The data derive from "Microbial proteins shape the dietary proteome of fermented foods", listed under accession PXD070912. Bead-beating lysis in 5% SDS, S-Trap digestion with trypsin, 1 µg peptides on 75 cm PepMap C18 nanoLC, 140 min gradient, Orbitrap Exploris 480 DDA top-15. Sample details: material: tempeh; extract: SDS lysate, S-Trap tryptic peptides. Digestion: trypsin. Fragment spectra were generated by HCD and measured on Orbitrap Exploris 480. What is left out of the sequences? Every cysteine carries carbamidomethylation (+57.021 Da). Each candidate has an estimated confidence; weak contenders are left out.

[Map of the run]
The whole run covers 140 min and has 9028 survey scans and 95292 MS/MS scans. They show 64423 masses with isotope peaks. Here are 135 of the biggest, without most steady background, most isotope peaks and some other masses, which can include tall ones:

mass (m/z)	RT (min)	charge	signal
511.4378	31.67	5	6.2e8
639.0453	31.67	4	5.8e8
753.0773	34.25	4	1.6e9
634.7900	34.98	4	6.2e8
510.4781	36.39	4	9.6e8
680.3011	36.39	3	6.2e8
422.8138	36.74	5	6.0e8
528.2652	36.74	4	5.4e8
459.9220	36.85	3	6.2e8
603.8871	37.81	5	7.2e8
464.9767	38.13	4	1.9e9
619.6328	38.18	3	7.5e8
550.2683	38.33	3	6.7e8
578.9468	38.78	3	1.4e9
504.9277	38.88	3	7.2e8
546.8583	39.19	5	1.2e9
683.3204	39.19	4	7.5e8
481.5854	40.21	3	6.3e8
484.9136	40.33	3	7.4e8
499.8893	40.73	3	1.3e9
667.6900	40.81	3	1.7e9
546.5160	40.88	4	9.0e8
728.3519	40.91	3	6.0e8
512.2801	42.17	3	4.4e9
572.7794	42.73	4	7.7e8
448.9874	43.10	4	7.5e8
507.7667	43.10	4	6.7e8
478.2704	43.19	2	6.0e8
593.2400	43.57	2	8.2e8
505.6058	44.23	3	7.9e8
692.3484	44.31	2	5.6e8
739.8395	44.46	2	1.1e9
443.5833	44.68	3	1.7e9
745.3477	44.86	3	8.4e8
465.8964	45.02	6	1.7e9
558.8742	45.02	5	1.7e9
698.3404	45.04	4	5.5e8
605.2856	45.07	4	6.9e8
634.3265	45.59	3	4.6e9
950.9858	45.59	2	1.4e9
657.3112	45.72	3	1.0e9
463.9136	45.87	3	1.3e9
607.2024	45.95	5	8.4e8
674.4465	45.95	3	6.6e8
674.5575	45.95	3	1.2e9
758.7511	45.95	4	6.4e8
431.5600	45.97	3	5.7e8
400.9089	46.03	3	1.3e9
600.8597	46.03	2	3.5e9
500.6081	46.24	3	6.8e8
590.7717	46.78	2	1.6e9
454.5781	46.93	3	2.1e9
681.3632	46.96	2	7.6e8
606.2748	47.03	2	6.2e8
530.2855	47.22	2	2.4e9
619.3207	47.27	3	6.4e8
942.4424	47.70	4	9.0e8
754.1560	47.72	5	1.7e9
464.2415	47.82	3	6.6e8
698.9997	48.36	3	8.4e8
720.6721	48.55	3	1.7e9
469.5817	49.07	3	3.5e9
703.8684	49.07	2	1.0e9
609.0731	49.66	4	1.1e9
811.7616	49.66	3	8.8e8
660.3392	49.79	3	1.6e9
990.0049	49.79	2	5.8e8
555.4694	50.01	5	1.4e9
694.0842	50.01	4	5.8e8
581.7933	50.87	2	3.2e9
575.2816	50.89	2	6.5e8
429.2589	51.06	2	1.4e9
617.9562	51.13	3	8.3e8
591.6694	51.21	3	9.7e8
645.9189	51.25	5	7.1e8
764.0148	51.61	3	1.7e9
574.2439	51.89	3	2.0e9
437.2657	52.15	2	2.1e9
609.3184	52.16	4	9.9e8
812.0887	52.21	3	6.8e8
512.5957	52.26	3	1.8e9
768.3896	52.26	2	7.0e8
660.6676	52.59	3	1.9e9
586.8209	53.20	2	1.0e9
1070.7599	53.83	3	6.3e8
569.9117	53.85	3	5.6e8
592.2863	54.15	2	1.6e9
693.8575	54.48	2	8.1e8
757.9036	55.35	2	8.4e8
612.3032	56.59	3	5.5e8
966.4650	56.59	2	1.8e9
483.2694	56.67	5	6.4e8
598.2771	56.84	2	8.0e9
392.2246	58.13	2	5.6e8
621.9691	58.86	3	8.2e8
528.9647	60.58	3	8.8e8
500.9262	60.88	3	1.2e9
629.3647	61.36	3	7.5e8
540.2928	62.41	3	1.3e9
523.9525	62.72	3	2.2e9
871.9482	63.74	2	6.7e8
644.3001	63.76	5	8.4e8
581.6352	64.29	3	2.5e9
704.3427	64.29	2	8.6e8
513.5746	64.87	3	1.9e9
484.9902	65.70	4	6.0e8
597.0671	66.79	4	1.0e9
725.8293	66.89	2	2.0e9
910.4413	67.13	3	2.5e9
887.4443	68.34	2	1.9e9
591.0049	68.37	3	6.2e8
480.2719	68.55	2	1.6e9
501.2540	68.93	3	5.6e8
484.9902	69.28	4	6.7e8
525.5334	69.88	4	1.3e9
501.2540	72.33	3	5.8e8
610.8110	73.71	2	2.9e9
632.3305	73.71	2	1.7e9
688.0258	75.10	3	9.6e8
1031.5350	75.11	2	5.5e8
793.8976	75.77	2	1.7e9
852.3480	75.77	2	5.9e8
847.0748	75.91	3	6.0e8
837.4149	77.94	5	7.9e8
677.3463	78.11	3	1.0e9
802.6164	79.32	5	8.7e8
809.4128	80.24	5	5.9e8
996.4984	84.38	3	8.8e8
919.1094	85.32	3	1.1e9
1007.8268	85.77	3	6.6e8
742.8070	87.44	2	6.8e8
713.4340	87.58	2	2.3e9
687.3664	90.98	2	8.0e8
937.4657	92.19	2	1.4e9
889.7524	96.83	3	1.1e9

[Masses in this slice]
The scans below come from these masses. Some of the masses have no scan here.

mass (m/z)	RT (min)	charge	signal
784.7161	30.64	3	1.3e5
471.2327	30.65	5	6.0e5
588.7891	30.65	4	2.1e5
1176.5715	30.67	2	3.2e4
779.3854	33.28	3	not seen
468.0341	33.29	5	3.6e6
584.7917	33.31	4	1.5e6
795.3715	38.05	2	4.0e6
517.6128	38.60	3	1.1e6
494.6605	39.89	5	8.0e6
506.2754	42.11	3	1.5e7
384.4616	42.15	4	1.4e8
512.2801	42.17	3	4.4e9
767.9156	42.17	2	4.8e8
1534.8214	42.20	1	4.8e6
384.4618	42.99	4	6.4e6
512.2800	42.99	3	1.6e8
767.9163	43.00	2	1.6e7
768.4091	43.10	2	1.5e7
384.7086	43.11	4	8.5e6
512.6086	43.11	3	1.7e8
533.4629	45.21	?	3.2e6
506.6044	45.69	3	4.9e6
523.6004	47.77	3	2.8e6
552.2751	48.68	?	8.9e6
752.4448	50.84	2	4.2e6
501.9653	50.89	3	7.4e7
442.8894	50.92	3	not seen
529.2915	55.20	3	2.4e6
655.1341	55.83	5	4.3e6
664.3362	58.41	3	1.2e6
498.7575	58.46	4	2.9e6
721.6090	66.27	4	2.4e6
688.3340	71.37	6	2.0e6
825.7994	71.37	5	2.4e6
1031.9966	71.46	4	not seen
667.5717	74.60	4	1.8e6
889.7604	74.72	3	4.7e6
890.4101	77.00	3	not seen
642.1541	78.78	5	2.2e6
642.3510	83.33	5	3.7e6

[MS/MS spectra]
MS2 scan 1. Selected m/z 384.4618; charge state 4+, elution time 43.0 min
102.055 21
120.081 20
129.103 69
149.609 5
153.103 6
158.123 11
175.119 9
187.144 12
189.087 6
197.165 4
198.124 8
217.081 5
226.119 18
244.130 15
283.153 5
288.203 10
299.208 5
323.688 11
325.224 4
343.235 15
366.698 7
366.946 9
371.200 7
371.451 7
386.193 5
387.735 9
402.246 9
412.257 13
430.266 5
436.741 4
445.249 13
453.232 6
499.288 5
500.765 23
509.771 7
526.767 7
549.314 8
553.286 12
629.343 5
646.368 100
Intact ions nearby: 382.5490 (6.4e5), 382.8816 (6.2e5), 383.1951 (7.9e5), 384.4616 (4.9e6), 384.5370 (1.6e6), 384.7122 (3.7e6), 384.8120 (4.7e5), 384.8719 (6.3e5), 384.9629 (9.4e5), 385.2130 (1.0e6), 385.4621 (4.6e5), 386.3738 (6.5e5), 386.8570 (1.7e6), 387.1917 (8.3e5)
Best candidate: KTISSEDKPFNLR (99%)
Peak assignments:
imm(E) 102.055
imm(F) 120.081
y1 175.119
internal-SE-CO 189.087
internal-SE 217.081
internal-DK 244.130
y2 288.203
y5++ 323.688
b3-H2O 325.224
b3 343.235
y6++ 387.735
y3 402.246
b4-H2O 412.257
b4 430.266
y7++ 445.249
b5-H2O 499.288
y8-H2O++ 500.765
y8++ 509.771
y4 549.314
y9++ 553.286
y5-NH3 629.343
y5 646.368

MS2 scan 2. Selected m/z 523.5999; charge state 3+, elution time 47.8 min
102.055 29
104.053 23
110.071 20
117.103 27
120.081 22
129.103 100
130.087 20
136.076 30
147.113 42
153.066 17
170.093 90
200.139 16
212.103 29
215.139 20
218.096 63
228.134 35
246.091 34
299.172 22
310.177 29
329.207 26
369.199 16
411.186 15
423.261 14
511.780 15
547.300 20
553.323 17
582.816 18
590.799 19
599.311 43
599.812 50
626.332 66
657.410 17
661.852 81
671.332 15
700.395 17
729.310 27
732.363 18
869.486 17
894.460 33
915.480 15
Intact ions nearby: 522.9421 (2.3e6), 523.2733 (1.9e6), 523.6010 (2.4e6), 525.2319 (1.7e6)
Best candidate: NMASAAKEQVDIYK as its M+1 isotope (99%)
Peak assignments:
imm(E) 102.055
imm(M) 104.053
y1-H2O 129.103
y1-NH3 130.087
imm(Y) 136.076
y1 147.113
a2 218.096
b2 246.091
y2 310.177
y3 423.261
y8++ 511.780
y9++ 547.300
y10++ 582.816
y11++ 626.332
y12++ 661.852
y7 894.460

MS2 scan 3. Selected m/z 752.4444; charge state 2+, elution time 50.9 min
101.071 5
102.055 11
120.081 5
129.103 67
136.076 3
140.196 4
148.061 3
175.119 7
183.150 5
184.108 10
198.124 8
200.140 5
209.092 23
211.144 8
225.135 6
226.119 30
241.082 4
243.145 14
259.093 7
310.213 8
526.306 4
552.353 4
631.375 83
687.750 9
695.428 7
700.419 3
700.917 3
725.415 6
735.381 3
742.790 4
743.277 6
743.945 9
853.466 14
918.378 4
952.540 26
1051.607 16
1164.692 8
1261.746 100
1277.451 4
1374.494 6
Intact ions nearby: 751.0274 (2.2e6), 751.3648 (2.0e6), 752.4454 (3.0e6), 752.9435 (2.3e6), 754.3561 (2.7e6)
Best candidate: NKPLVVQFQKFR (99%)
Peak assignments:
imm(Q) 101.071
imm(F) 120.081
y1 175.119
internal-PL-CO 183.150
internal-PL 211.144
b2-H2O 225.135
b2-NH3 226.119
b2 243.145
internal-PLV 310.213
y8++ 526.306
b5 552.353
y10++ 631.375
y11++ 695.428
y5 725.415
y6 853.466
y7 952.540
y8 1051.607
y9 1164.692
y10 1261.746

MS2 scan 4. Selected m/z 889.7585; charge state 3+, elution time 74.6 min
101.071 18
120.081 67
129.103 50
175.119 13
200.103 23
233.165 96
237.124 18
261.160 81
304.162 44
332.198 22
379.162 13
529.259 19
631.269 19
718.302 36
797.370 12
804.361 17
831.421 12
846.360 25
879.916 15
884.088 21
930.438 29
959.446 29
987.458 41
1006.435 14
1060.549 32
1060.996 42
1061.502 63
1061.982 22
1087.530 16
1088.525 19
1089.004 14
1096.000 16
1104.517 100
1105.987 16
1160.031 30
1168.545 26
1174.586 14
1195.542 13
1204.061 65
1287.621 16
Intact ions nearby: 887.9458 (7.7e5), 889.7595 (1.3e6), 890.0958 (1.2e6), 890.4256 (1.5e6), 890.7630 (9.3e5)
Best candidate: TYNIFDHDPDFKNPNGWSTAVTK (60%)
Peak assignments:
imm(F) 120.081
y1-H2O 129.103
a2 237.124
b3 379.162
b13++ 804.361
y15++ 831.421
y16-H2O++ 879.916
p-NH3+++ 884.088
b8 1006.435
y10 1060.549
y19++ 1088.525
y11 1174.586

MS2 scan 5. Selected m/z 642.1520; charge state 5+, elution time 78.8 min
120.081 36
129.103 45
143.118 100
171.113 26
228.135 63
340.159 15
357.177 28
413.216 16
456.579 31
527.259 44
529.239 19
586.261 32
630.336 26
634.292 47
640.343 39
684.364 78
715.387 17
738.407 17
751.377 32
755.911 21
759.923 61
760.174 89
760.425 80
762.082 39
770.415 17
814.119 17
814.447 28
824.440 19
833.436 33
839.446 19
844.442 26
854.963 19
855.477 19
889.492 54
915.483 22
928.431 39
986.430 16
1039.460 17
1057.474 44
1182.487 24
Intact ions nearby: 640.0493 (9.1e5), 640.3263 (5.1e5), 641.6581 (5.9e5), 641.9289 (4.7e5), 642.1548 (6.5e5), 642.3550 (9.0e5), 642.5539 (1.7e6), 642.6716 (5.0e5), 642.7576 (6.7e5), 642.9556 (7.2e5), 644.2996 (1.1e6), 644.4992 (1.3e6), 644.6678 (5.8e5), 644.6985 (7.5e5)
Best candidate: GLPRNTQGVAGLGHAPISLPNQLASHFGLQR (90%)
Peak assignments:
imm(F) 120.081
a2 143.118
b2 171.113
internal-GVA 228.135
y12+++ 456.579
y12++ 684.364
b15++ 715.387
y21+++ 738.407
y22+++ 762.082
y24+++ 814.119
y24+++ isotope 814.447
b8 824.440
y7 844.442
b18-H2O++ 854.963
y16++ 889.492
y8 915.483

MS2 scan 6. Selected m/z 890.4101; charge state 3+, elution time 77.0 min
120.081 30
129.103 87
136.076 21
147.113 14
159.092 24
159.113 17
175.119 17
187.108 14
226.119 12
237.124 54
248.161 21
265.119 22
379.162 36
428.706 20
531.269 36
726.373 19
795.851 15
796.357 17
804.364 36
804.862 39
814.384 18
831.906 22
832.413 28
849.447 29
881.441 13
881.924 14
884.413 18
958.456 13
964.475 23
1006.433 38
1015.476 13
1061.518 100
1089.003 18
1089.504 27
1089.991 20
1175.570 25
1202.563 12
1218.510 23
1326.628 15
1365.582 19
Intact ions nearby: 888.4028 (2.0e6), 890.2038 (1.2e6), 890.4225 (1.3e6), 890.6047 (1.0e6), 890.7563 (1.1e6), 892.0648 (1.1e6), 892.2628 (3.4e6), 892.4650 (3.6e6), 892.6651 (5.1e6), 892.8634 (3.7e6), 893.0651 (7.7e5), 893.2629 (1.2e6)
Best candidate: TYNIFDHDPDFKNPN[+0.9840]GWSTAVTK as its M+1 isotope (90%)
Peak assignments:
imm(F) 120.081
y1-H2O 129.103
imm(Y) 136.076
y1 147.113
imm(W) 159.092
a2 237.124
y2 248.161
b2 265.119
b3 379.162
y10++ 531.269
b13-NH3++ 795.851
b13-NH3++ isotope 796.357
b13++ 804.364
b13++ isotope 804.862
y15++ 831.906
y8-NH3 832.413
y8 849.447
p-NH3+++ 884.413
y9 964.475
b8 1006.433
y18++ 1015.476
y10 1061.518
y19++ 1089.003
y19++ isotope 1089.504
y11 1175.570
y21++ 1202.563
b10 1218.510
b11 1365.582

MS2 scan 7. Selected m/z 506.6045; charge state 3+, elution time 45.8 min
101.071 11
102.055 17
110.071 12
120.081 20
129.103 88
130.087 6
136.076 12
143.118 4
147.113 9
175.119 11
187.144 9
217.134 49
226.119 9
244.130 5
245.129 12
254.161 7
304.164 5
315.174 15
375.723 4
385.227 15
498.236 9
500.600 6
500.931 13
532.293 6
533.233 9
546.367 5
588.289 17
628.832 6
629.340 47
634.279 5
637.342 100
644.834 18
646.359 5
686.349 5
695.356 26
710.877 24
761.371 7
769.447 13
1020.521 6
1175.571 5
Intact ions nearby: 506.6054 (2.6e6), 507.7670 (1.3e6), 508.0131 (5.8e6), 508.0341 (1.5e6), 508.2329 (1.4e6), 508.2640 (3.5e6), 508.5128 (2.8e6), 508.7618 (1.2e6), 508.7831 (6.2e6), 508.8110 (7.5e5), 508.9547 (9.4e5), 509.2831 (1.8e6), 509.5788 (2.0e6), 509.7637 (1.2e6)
Against scan 1, this peptide measures about 17.03 Da lighter. The peaks in common include that scan's y1. Shifted by that mass, divided by the ion's charge: scan 1's y4 to 532.293, y5 to 629.340, y5++ to 315.174.
Best candidate: KTISSEDKPFN[-17.0265]LR (70%)
Peak assignments:
imm(E) 102.055
imm(F) 120.081
y1 175.119
y5++ 315.174
p-H2O+++ 500.600
p-NH3+++ 500.931
y4 532.293
y10++ 588.289
y5 629.340
y11++ 644.834
y12-H2O++ 686.349
y12++ 695.356
b7 761.371
y10 1175.571

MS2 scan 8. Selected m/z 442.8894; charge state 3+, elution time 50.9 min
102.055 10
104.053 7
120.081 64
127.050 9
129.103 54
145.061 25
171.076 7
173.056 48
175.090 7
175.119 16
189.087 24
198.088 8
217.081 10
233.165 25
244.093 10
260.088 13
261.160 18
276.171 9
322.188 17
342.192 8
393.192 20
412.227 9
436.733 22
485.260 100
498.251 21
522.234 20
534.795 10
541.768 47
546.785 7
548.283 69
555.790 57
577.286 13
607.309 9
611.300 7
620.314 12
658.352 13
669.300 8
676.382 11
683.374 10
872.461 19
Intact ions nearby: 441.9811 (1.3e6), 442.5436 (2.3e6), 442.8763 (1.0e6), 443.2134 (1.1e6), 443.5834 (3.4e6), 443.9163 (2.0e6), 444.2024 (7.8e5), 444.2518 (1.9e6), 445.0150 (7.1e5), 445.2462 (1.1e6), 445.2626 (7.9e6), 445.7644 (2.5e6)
Best candidate: SELRTAFESMR (99%)
Peak assignments:
imm(E) 102.055
imm(M) 104.053
imm(F) 120.081
y1 175.119
a2 189.087
b2 217.081
y3 393.192
y4 522.234
y9-H2O++ 546.785
y9++ 555.790
y10-H2O++ 611.300
y10++ 620.314
b6 658.352
y5 669.300

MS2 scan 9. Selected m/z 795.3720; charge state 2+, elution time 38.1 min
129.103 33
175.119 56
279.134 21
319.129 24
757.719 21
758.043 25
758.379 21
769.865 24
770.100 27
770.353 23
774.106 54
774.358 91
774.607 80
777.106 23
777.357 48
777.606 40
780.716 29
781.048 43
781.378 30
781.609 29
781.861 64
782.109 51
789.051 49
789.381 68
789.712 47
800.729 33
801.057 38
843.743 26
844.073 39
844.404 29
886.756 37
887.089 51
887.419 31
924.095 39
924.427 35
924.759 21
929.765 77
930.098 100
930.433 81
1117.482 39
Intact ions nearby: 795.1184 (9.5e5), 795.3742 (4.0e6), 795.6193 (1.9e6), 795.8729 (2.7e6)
Best candidate: TGSKVGEYADYGSQK (60%)
Peak assignments:
y1-H2O 129.103
y10 1117.482

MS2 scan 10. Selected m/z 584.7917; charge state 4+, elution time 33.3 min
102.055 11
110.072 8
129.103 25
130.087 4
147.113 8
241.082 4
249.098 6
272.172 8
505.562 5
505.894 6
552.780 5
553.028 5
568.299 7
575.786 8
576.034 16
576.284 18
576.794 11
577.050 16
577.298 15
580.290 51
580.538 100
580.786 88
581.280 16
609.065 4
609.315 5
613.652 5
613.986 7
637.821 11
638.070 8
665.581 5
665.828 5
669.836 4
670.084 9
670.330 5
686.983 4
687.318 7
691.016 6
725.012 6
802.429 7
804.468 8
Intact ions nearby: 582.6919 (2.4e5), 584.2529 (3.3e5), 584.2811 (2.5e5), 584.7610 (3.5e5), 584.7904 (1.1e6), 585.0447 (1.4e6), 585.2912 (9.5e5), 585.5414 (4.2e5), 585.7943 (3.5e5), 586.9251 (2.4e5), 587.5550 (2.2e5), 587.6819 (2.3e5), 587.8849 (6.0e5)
Best candidate: QHDQSHGDQNEKKGIMDKIK (60%)
Peak assignments:
imm(E) 102.055
imm(H) 110.072
y1-H2O 129.103
y1-NH3 130.087
y1 147.113
b2-NH3 249.098
p-H2O++++ 580.290
p-NH3++++ 580.538
p-NH3++++ isotope 580.786
y18+++ 691.016
y14++ 802.429
y7 804.468

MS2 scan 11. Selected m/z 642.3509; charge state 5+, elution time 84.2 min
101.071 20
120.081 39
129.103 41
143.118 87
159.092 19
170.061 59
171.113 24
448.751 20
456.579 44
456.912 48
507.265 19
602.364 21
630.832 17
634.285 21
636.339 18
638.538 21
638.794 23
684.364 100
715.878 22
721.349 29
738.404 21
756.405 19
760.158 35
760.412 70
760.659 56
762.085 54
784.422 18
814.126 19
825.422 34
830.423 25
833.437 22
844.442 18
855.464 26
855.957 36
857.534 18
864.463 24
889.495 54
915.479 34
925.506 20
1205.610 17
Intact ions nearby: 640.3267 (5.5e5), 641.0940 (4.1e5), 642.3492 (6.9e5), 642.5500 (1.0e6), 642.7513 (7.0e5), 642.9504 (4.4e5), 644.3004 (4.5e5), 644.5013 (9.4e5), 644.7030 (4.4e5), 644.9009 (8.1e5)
Best candidate: GLPRN[+0.9840]TQGVAGLGHAPISLPNQLASHFGLQR (45%); or GLPR[+0.9840]NTQGVAGLGHAPISLPNQLASHFGLQR (20%); or GLPRNTQ[+0.9840]GVAGLGHAPISLPNQLASHFGLQR (20%)
Peak assignments (best match):
imm(Q) 101.071
imm(F) 120.081
a2 143.118
b2 171.113
y12+++ 456.579
y12+++ isotope 456.912
y12++ 684.364
b15++ 715.878
y21+++ 738.404
y22+++ 762.085
y14++ 784.422
b8 825.422
y7 844.442
b18-H2O++ 855.464
b18-NH3++ 855.957
b18++ 864.463
y16++ 889.495
y8 915.479

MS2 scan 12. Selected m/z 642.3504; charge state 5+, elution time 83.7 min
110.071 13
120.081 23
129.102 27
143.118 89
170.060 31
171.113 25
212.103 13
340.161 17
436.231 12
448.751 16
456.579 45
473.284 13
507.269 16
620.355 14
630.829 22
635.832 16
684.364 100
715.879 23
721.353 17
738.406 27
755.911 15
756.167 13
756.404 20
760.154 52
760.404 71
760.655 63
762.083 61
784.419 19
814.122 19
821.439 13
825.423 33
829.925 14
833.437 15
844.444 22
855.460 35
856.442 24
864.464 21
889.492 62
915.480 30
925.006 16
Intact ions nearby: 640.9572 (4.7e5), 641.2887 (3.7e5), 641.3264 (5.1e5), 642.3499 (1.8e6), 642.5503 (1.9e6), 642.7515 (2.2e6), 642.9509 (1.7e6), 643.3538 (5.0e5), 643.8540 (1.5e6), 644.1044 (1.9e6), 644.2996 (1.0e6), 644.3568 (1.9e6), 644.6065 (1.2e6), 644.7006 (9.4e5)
Against scan 5, this peptide measures about 0.99 Da heavier. Shared peaks include scan 5's b2, y7, y8, y12++, y12+++, y16++, y21+++ and y22+++. Moved by the same mass, divided by the ion's charge: scan 5's b8 to 825.423, b15++ to 715.879.
Best candidate: GLPRN[+0.9840]TQGVAGLGHAPISLPNQLASHFGLQR (55%); or GLPRNTQ[+0.9840]GVAGLGHAPISLPNQLASHFGLQR (20%); or GLPR[+0.9840]NTQGVAGLGHAPISLPNQLASHFGLQR (20%)
Peak assignments (best match):
imm(H) 110.071
imm(F) 120.081
a2 143.118
b2 171.113
internal-PN 212.103
internal-PNQ 340.161
y12+++ 456.579
y4 473.284
y5 620.355
y11++ 635.832
y12++ 684.364
b15++ 715.879
y21+++ 738.406
y22+++ 762.083
y14++ 784.419
b8 825.423
y7 844.444
b18-H2O++ 855.460
b18++ 864.464
y16++ 889.492
y8 915.480
y17++ 925.006

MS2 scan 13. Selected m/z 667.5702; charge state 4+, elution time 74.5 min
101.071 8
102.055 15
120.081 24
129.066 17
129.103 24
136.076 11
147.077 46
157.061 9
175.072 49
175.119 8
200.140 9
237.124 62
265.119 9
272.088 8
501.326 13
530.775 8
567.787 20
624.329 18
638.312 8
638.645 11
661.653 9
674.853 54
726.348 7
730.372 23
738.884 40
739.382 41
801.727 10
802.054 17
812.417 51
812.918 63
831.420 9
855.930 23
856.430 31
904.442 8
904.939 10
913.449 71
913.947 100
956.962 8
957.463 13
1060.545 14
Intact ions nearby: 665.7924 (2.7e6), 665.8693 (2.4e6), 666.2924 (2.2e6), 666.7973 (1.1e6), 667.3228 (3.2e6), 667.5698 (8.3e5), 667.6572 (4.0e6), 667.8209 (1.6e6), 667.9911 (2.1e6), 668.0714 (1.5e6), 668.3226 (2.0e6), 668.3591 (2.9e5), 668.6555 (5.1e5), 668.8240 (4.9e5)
Best candidate: TYNIFDHDPDFKNPNGWSTAVTK (60%)
Peak assignments:
imm(F) 120.081
y1-H2O 129.103
imm(Y) 136.076
a2 237.124
b2 265.119
y10++ 530.775
y17+++ 638.645
y15++ 831.420
y17++ 957.463
y10 1060.545

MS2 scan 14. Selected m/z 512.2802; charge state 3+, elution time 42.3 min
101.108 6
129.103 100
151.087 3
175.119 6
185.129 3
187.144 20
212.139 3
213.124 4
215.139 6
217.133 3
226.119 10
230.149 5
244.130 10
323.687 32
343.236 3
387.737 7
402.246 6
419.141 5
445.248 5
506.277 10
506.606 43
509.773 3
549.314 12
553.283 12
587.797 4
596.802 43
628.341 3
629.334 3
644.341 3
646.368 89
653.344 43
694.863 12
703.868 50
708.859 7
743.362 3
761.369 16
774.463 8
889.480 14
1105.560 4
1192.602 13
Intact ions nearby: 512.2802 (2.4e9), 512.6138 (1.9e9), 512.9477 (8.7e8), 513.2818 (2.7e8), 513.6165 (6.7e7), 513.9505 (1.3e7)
Same neutral mass as scan 1, in a different charge state. The peaks in common include that scan's y3, y4, y5, y5++, y6++, y7++, y8++ and y9++.
Best candidate: KTISSEDKPFNLR (99%)
Peak assignments:
a1 101.108
y1 175.119
internal-TI-CO 187.144
b2-H2O 212.139
b2-NH3 213.124
internal-TI 215.139
b2 230.149
internal-DK 244.130
y5++ 323.687
b3 343.236
y6++ 387.737
y3 402.246
internal-SSED 419.141
y7++ 445.248
p-H2O+++ 506.277
p-NH3+++ 506.606
y8++ 509.773
y4 549.314
y9++ 553.283
y10-H2O++ 587.797
y10++ 596.802
y11-H2O++ 644.341
y5 646.368
y11++ 653.344
y12-H2O++ 694.863
y12++ 703.868
b7-H2O 743.362
b7 761.369
y6 774.463
y9 1105.560
y10 1192.602

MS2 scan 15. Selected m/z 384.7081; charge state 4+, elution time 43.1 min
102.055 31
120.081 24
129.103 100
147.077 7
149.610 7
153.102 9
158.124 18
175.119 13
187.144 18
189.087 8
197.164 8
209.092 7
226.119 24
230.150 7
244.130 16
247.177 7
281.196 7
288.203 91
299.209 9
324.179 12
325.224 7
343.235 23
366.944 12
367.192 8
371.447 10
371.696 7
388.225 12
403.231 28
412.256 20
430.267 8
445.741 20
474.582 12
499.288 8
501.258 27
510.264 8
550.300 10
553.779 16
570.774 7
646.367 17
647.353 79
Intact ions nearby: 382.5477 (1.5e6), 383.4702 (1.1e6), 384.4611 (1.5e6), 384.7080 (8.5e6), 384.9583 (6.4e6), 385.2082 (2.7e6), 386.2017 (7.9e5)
Relative to scan 14, the neutral mass is about 0.98 Da heavier. The peaks in common include that scan's b2, b3 and y1. Moved by the same mass, divided by the ion's charge: scan 14's y3 to 403.231, y4 to 550.300, y5 to 647.353, y5++ to 324.179, y6++ to 388.225.
Best candidate: KTISSEDKPFN[+0.9840]LR (99%)
Peak assignments:
imm(E) 102.055
imm(F) 120.081
y1 175.119
b2 230.150
internal-DK 244.130
y2 288.203
y5++ 324.179
b3-H2O 325.224
b3 343.235
y6++ 388.225
y3 403.231
b4-H2O 412.256
b4 430.267
y7++ 445.741
b5-H2O 499.288
y8-H2O++ 501.258
y8++ 510.264
y4 550.300
y9++ 553.779
y5 647.353

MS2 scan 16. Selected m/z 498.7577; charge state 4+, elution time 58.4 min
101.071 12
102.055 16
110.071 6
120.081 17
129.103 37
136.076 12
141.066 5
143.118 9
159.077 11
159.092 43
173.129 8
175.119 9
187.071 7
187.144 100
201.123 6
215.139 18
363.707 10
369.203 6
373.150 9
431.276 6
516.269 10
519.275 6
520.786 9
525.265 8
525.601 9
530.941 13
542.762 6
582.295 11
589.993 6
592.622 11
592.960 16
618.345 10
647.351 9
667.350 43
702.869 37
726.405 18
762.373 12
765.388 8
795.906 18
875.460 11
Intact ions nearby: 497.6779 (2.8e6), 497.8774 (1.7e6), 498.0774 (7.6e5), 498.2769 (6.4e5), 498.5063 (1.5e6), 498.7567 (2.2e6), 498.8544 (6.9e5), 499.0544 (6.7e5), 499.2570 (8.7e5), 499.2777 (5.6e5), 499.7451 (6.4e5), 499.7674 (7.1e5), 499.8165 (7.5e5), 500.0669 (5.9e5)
Best candidate: TLGEWAGLCKIDSEGKAR as its M+1 isotope (99%)
Peak assignments:
imm(E) 102.055
internal-GE-CO 159.077
imm(W) 159.092
y1 175.119
internal-GE 187.071
a2 187.144
b2 215.139
internal-GEW 373.150
y4 431.276
y14+++ 530.941
y10++ 582.295
y16+++ 592.960
y6 647.351
y12++ 667.350
y13++ 702.869
y7 762.373
y14++ 795.906
y8 875.460

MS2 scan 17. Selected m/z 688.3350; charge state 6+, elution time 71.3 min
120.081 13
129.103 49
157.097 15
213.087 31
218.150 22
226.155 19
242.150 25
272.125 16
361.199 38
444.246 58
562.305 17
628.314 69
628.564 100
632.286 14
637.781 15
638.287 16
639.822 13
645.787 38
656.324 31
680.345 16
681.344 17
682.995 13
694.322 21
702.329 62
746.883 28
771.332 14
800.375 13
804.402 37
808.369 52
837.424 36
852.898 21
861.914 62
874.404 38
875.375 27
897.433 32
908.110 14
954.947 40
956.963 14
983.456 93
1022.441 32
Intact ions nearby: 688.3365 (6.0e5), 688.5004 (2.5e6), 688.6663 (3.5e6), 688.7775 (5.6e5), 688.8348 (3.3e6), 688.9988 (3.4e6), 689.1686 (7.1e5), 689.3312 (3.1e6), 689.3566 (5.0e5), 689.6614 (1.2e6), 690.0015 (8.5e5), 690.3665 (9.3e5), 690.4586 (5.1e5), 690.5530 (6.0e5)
Best candidate: KPEDWDDKEFIPDPEDKKPEGYDDIPKELPDPEAK (90%)
Peak assignments:
imm(F) 120.081
y1-H2O 129.103
y2 218.150
b2 226.155
y4 444.246
y10++ 562.305
b10++ 645.787
y6 656.324
b11++ 702.329
b6 771.332
b13++ 808.369
y22+++ 837.424
y24+++ 908.110
y17++ 956.963

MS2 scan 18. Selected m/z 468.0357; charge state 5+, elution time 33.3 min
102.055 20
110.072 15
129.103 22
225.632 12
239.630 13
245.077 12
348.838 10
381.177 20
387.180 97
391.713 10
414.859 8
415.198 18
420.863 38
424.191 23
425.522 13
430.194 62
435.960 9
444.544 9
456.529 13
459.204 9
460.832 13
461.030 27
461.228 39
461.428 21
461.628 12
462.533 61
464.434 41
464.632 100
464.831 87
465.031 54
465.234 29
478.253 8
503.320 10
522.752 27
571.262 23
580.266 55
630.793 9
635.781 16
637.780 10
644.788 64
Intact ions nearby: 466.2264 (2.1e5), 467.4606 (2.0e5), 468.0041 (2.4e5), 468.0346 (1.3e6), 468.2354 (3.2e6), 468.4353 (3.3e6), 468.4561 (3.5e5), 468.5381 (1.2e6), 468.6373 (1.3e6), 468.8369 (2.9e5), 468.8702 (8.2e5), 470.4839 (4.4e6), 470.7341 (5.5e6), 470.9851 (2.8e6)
Best candidate: QHDQSHGDQNEKKGIMDKIK (60%)
Peak assignments:
imm(E) 102.055
imm(H) 110.072
y1-H2O 129.103
p-H2O^5 464.434
p-NH3^5 464.632
p-NH3^5 isotope 464.831
p-NH3^5 2nd isotope 465.031
p-NH3^5 3rd isotope 465.234
y4 503.320

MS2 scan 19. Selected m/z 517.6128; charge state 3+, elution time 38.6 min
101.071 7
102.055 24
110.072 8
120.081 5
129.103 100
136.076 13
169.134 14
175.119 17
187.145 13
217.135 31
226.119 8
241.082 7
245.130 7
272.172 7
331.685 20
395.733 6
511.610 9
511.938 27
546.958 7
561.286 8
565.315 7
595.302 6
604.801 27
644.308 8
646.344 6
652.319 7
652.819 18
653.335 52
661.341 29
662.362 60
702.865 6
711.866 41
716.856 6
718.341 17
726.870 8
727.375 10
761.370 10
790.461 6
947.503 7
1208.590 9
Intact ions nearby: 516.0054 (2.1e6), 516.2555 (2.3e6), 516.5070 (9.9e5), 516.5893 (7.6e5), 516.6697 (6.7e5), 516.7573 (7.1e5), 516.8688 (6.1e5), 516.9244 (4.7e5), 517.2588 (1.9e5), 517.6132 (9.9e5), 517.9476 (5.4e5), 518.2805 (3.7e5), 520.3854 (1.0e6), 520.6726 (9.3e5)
Relative to scan 14, this peptide measures about 16.00 Da heavier. Recurring here: scan 14's b7 and y1. Moved by the same mass, divided by the ion's charge: scan 14's y5 to 662.362, y5++ to 331.685, y6 to 790.461, y6++ to 395.733, y9++ to 561.286.
Best candidate: KTISSEDKP[+15.9949]FNLR (50%)
Peak assignments:
imm(E) 102.055
imm(F) 120.081
y1 175.119
y5++ 331.685
y6++ 395.733
p-H2O+++ 511.610
p-NH3+++ 511.938
y9++ 561.286
y10++ 604.801
b6 646.344
y11++ 661.341
y5 662.362
y12-H2O++ 702.865
y12++ 711.866
b7 761.370
y6 790.461
y10 1208.590

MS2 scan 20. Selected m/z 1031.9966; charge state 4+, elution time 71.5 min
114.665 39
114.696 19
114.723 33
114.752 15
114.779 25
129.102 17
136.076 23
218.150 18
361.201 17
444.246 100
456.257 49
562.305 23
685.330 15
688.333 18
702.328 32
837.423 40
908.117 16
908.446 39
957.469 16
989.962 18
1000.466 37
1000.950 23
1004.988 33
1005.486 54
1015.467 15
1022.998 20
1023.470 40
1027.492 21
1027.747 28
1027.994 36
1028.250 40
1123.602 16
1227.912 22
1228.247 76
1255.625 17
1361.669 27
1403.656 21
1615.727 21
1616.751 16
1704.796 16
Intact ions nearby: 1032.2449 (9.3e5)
The same neutral mass as scan 17, in a different charge state and at about the same time. Shared peaks include that scan's b11++, y2, y4, y10++, y22+++ and y24+++.
Best candidate: KPEDWDDKEFIPDPEDKKPEGYDDIPKELPDPEAK (60%)
Peak assignments:
y1-H2O 129.102
imm(Y) 136.076
y2 218.150
y4 444.246
y10++ 562.305
b11++ 702.328
y22+++ 837.423
y24+++ 908.117
y16++ 908.446
p-H2O++++ 1027.492
p-NH3++++ 1027.747
p-NH3++++ isotope 1027.994
p-NH3++++ 2nd isotope 1028.250
y10 1123.602
b31+++ 1227.912
b31+++ isotope 1228.247
y22++ 1255.625
y24++ 1361.669
b11 1403.656
b13 1615.727

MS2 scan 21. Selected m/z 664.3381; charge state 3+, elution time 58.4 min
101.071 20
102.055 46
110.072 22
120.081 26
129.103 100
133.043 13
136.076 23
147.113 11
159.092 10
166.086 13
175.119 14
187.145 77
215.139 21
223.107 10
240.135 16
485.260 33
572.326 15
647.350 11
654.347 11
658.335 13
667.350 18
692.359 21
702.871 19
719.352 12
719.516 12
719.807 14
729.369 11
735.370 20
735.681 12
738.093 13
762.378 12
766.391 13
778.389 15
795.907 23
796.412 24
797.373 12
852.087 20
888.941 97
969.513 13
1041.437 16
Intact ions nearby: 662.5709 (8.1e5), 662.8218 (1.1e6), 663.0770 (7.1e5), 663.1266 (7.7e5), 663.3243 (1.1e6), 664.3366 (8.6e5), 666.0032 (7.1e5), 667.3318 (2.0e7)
Best candidate: TLGEWAGLCKIDSEGKAR (90%)
Peak assignments:
imm(E) 102.055
imm(C(cam)) 133.043
imm(W) 159.092
y1 175.119
a2 187.145
b2 215.139
y6 647.350
p-H2O+++ 658.335
y12++ 667.350
y13++ 702.871
y7 762.378
y14++ 795.907
y14++ isotope 796.412
y16++ 888.941

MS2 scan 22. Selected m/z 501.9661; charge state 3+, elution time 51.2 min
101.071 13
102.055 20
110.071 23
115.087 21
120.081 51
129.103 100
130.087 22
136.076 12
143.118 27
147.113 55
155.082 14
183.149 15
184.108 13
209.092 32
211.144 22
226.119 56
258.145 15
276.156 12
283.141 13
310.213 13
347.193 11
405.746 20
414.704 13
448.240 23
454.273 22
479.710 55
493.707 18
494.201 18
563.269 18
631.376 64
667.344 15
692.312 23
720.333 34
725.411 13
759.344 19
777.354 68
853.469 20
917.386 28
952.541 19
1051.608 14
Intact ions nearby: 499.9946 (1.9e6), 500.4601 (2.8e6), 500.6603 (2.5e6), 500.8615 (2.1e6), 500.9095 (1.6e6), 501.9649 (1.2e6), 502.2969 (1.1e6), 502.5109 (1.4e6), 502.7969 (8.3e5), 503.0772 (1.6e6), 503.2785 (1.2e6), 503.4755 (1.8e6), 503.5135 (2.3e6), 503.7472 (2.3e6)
The same neutral mass as scan 3, in a different charge state and at about the same time. Shared peaks include that scan's y5, y6, y7, y8 and y10++.
Best candidate: NKPLVVQFQKFR (90%)
Peak assignments:
imm(Q) 101.071
imm(F) 120.081
b2-NH3 226.119
internal-PLV 310.213
y10++ 631.376
y5 725.411
y6 853.469
y7 952.541
y8 1051.608

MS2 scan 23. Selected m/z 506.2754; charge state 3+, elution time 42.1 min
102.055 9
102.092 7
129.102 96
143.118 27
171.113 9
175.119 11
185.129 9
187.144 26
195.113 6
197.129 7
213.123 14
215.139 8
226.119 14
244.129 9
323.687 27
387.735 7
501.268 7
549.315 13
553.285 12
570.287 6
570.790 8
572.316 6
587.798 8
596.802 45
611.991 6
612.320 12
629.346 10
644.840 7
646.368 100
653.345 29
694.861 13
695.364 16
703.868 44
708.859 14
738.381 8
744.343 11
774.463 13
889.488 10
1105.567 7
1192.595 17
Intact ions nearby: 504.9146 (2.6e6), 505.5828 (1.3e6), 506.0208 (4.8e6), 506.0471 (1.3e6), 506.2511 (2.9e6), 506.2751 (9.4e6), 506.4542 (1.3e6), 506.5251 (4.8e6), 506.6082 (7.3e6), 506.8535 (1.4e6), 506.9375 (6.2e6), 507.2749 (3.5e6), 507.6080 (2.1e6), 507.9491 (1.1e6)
Best candidate: unknown

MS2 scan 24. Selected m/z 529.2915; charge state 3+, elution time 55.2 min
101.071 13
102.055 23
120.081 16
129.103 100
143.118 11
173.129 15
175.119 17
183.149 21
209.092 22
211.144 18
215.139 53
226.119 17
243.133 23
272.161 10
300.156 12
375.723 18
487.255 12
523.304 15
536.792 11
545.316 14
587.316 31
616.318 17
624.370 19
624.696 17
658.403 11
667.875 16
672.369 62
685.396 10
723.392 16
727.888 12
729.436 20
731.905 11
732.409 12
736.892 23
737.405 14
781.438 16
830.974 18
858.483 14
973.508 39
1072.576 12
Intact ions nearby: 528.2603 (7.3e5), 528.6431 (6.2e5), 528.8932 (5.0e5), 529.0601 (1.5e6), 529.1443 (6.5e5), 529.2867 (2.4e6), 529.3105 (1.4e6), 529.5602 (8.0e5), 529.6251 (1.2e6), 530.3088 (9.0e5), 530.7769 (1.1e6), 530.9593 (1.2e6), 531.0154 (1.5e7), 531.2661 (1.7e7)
Best candidate: LEGLTVDEAIQNKR (99%)
Peak assignments:
imm(Q) 101.071
imm(E) 102.055
y1 175.119
a2 215.139
b2 243.133
a3 272.161
b3 300.156
y8++ 487.255
y9++ 536.792
y4 545.316
y10++ 587.316
y5 658.403
y12++ 672.369
y13-H2O++ 727.888
y6 729.436
y13++ 736.892
y7 858.483
y8 973.508
y9 1072.576

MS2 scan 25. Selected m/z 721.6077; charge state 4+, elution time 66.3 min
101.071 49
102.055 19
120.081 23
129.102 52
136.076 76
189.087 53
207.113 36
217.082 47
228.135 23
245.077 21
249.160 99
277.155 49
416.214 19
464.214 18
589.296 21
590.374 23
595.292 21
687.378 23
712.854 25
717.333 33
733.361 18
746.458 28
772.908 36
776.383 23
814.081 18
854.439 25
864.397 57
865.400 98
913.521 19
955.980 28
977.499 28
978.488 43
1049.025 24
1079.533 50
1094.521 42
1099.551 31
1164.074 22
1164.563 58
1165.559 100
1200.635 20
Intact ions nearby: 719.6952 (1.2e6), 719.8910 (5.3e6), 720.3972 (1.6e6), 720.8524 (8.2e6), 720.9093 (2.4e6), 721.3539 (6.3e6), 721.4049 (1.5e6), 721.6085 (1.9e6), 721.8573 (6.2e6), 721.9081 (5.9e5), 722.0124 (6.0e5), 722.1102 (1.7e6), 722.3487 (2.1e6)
Best candidate: SEGGLIETWNSQHPELQCAGVTVSKR (90%)
Peak assignments:
imm(Q) 101.071
imm(E) 102.055
a2 189.087
b2 217.082
internal-GGL 228.135
y5 590.374
y19+++ 733.361
y7 746.458
y20+++ 776.383
y21+++ 814.081
y17++ 955.980
y18++ 1049.025
y19++ 1099.551
y20++ 1164.074

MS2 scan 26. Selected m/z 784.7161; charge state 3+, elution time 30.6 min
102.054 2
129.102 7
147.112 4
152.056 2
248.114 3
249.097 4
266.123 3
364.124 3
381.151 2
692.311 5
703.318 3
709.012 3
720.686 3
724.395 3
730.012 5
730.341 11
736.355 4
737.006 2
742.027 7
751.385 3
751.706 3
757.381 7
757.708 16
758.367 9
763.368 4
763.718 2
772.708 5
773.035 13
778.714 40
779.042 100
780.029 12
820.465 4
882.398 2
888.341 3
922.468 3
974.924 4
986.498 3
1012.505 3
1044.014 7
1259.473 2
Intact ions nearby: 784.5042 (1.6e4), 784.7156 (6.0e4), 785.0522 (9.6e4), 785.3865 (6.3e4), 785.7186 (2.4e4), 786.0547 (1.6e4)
Best candidate: QHDQSHGDQNEKKGIM[+15.9949]DKIK (90%)
Peak assignments:
imm(E) 102.054
y1-H2O 129.102
y1 147.112
b2-H2O 248.114
b2-NH3 249.097
b2 266.123
b3-NH3 364.124
b3 381.151
y12++ 724.395
y19+++ 742.027
p-H2O+++ 778.714
p-NH3+++ 779.042
y7 820.465
y16++ 922.468
y17++ 986.498
y18++ 1044.014
b11-NH3 1259.473

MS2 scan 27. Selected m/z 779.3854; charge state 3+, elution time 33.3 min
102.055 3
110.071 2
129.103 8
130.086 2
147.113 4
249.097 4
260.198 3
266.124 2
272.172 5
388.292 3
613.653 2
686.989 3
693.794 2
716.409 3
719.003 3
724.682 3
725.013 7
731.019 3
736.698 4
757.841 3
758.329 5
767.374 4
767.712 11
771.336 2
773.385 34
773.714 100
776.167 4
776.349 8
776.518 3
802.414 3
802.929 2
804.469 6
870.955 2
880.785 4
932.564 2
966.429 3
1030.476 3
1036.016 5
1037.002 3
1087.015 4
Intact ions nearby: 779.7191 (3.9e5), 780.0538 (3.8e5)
Against scan 26, this peptide measures about 15.99 Da lighter. The peaks in common include that scan's b2 and y1. Shifted by that mass, divided by the ion's charge: that scan's y7 to 804.469, y12++ to 716.409, y18++ to 1036.016, y19+++ to 736.698.
Best candidate: QHDQSHGDQNEKKGIMDKIK (90%)
Peak assignments:
imm(E) 102.055
imm(H) 110.071
y1-H2O 129.103
y1-NH3 130.086
y1 147.113
b2-NH3 249.097
y2 260.198
b2 266.124
y3 388.292
b12-H2O++ 693.794
y12++ 716.409
y19+++ 736.698
b13-H2O++ 757.841
b13-NH3++ 758.329
p-H2O+++ 773.385
p-NH3+++ 773.714
y14++ 802.414
y7 804.469
y15++ 870.955
y8 932.564
b17-NH3++ 966.429
b18-NH3++ 1030.476
y18++ 1036.016
b19-NH3++ 1087.015

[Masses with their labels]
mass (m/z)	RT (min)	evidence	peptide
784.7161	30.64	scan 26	QHDQSHGDQNEKKGIM[+15.9949]DKIK
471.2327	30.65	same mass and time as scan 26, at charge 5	QHDQSHGDQNEKKGIM[+15.9949]DKIK
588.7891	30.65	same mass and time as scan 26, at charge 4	QHDQSHGDQNEKKGIM[+15.9949]DKIK
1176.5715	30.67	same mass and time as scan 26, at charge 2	QHDQSHGDQNEKKGIM[+15.9949]DKIK
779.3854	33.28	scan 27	QHDQSHGDQNEKKGIMDKIK
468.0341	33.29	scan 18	QHDQSHGDQNEKKGIMDKIK (uncertain)
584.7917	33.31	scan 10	QHDQSHGDQNEKKGIMDKIK (uncertain)
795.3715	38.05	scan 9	TGSKVGEYADYGSQK (uncertain)
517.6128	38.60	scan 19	KTISSEDKP[+15.9949]FNLR (uncertain)
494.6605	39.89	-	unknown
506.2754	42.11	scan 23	unknown
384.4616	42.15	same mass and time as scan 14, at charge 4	KTISSEDKPFNLR
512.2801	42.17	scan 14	KTISSEDKPFNLR
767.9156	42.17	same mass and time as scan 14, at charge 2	KTISSEDKPFNLR
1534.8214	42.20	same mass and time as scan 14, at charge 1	KTISSEDKPFNLR
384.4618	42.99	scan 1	KTISSEDKPFNLR
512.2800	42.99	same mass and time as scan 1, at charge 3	KTISSEDKPFNLR
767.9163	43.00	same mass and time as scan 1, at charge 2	KTISSEDKPFNLR
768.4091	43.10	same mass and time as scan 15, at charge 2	KTISSEDKPFN[+0.9840]LR
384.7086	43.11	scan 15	KTISSEDKPFN[+0.9840]LR
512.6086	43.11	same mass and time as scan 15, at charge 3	KTISSEDKPFN[+0.9840]LR
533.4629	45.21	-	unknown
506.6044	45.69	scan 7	KTISSEDKPFN[-17.0265]LR (uncertain)
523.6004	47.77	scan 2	NMASAAKEQVDIYK as its M+1 isotope
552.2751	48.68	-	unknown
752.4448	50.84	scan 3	NKPLVVQFQKFR
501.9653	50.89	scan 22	NKPLVVQFQKFR
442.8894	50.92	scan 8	SELRTAFESMR
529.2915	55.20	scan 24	LEGLTVDEAIQNKR
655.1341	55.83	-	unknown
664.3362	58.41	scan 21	TLGEWAGLCKIDSEGKAR
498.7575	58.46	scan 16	TLGEWAGLCKIDSEGKAR as its M+1 isotope
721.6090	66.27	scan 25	SEGGLIETWNSQHPELQCAGVTVSKR
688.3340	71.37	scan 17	KPEDWDDKEFIPDPEDKKPEGYDDIPKELPDPEAK
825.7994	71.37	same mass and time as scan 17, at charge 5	KPEDWDDKEFIPDPEDKKPEGYDDIPKELPDPEAK
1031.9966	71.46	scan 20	KPEDWDDKEFIPDPEDKKPEGYDDIPKELPDPEAK (uncertain)
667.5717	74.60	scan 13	TYNIFDHDPDFKNPNGWSTAVTK (uncertain)
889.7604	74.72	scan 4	TYNIFDHDPDFKNPNGWSTAVTK (uncertain)
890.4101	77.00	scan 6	TYNIFDHDPDFKNPN[+0.9840]GWSTAVTK as its M+1 isotope
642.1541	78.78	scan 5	GLPRNTQGVAGLGHAPISLPNQLASHFGLQR
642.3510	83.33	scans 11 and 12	GLPRN[+0.9840]TQGVAGLGHAPISLPNQLASHFGLQR (site uncertain)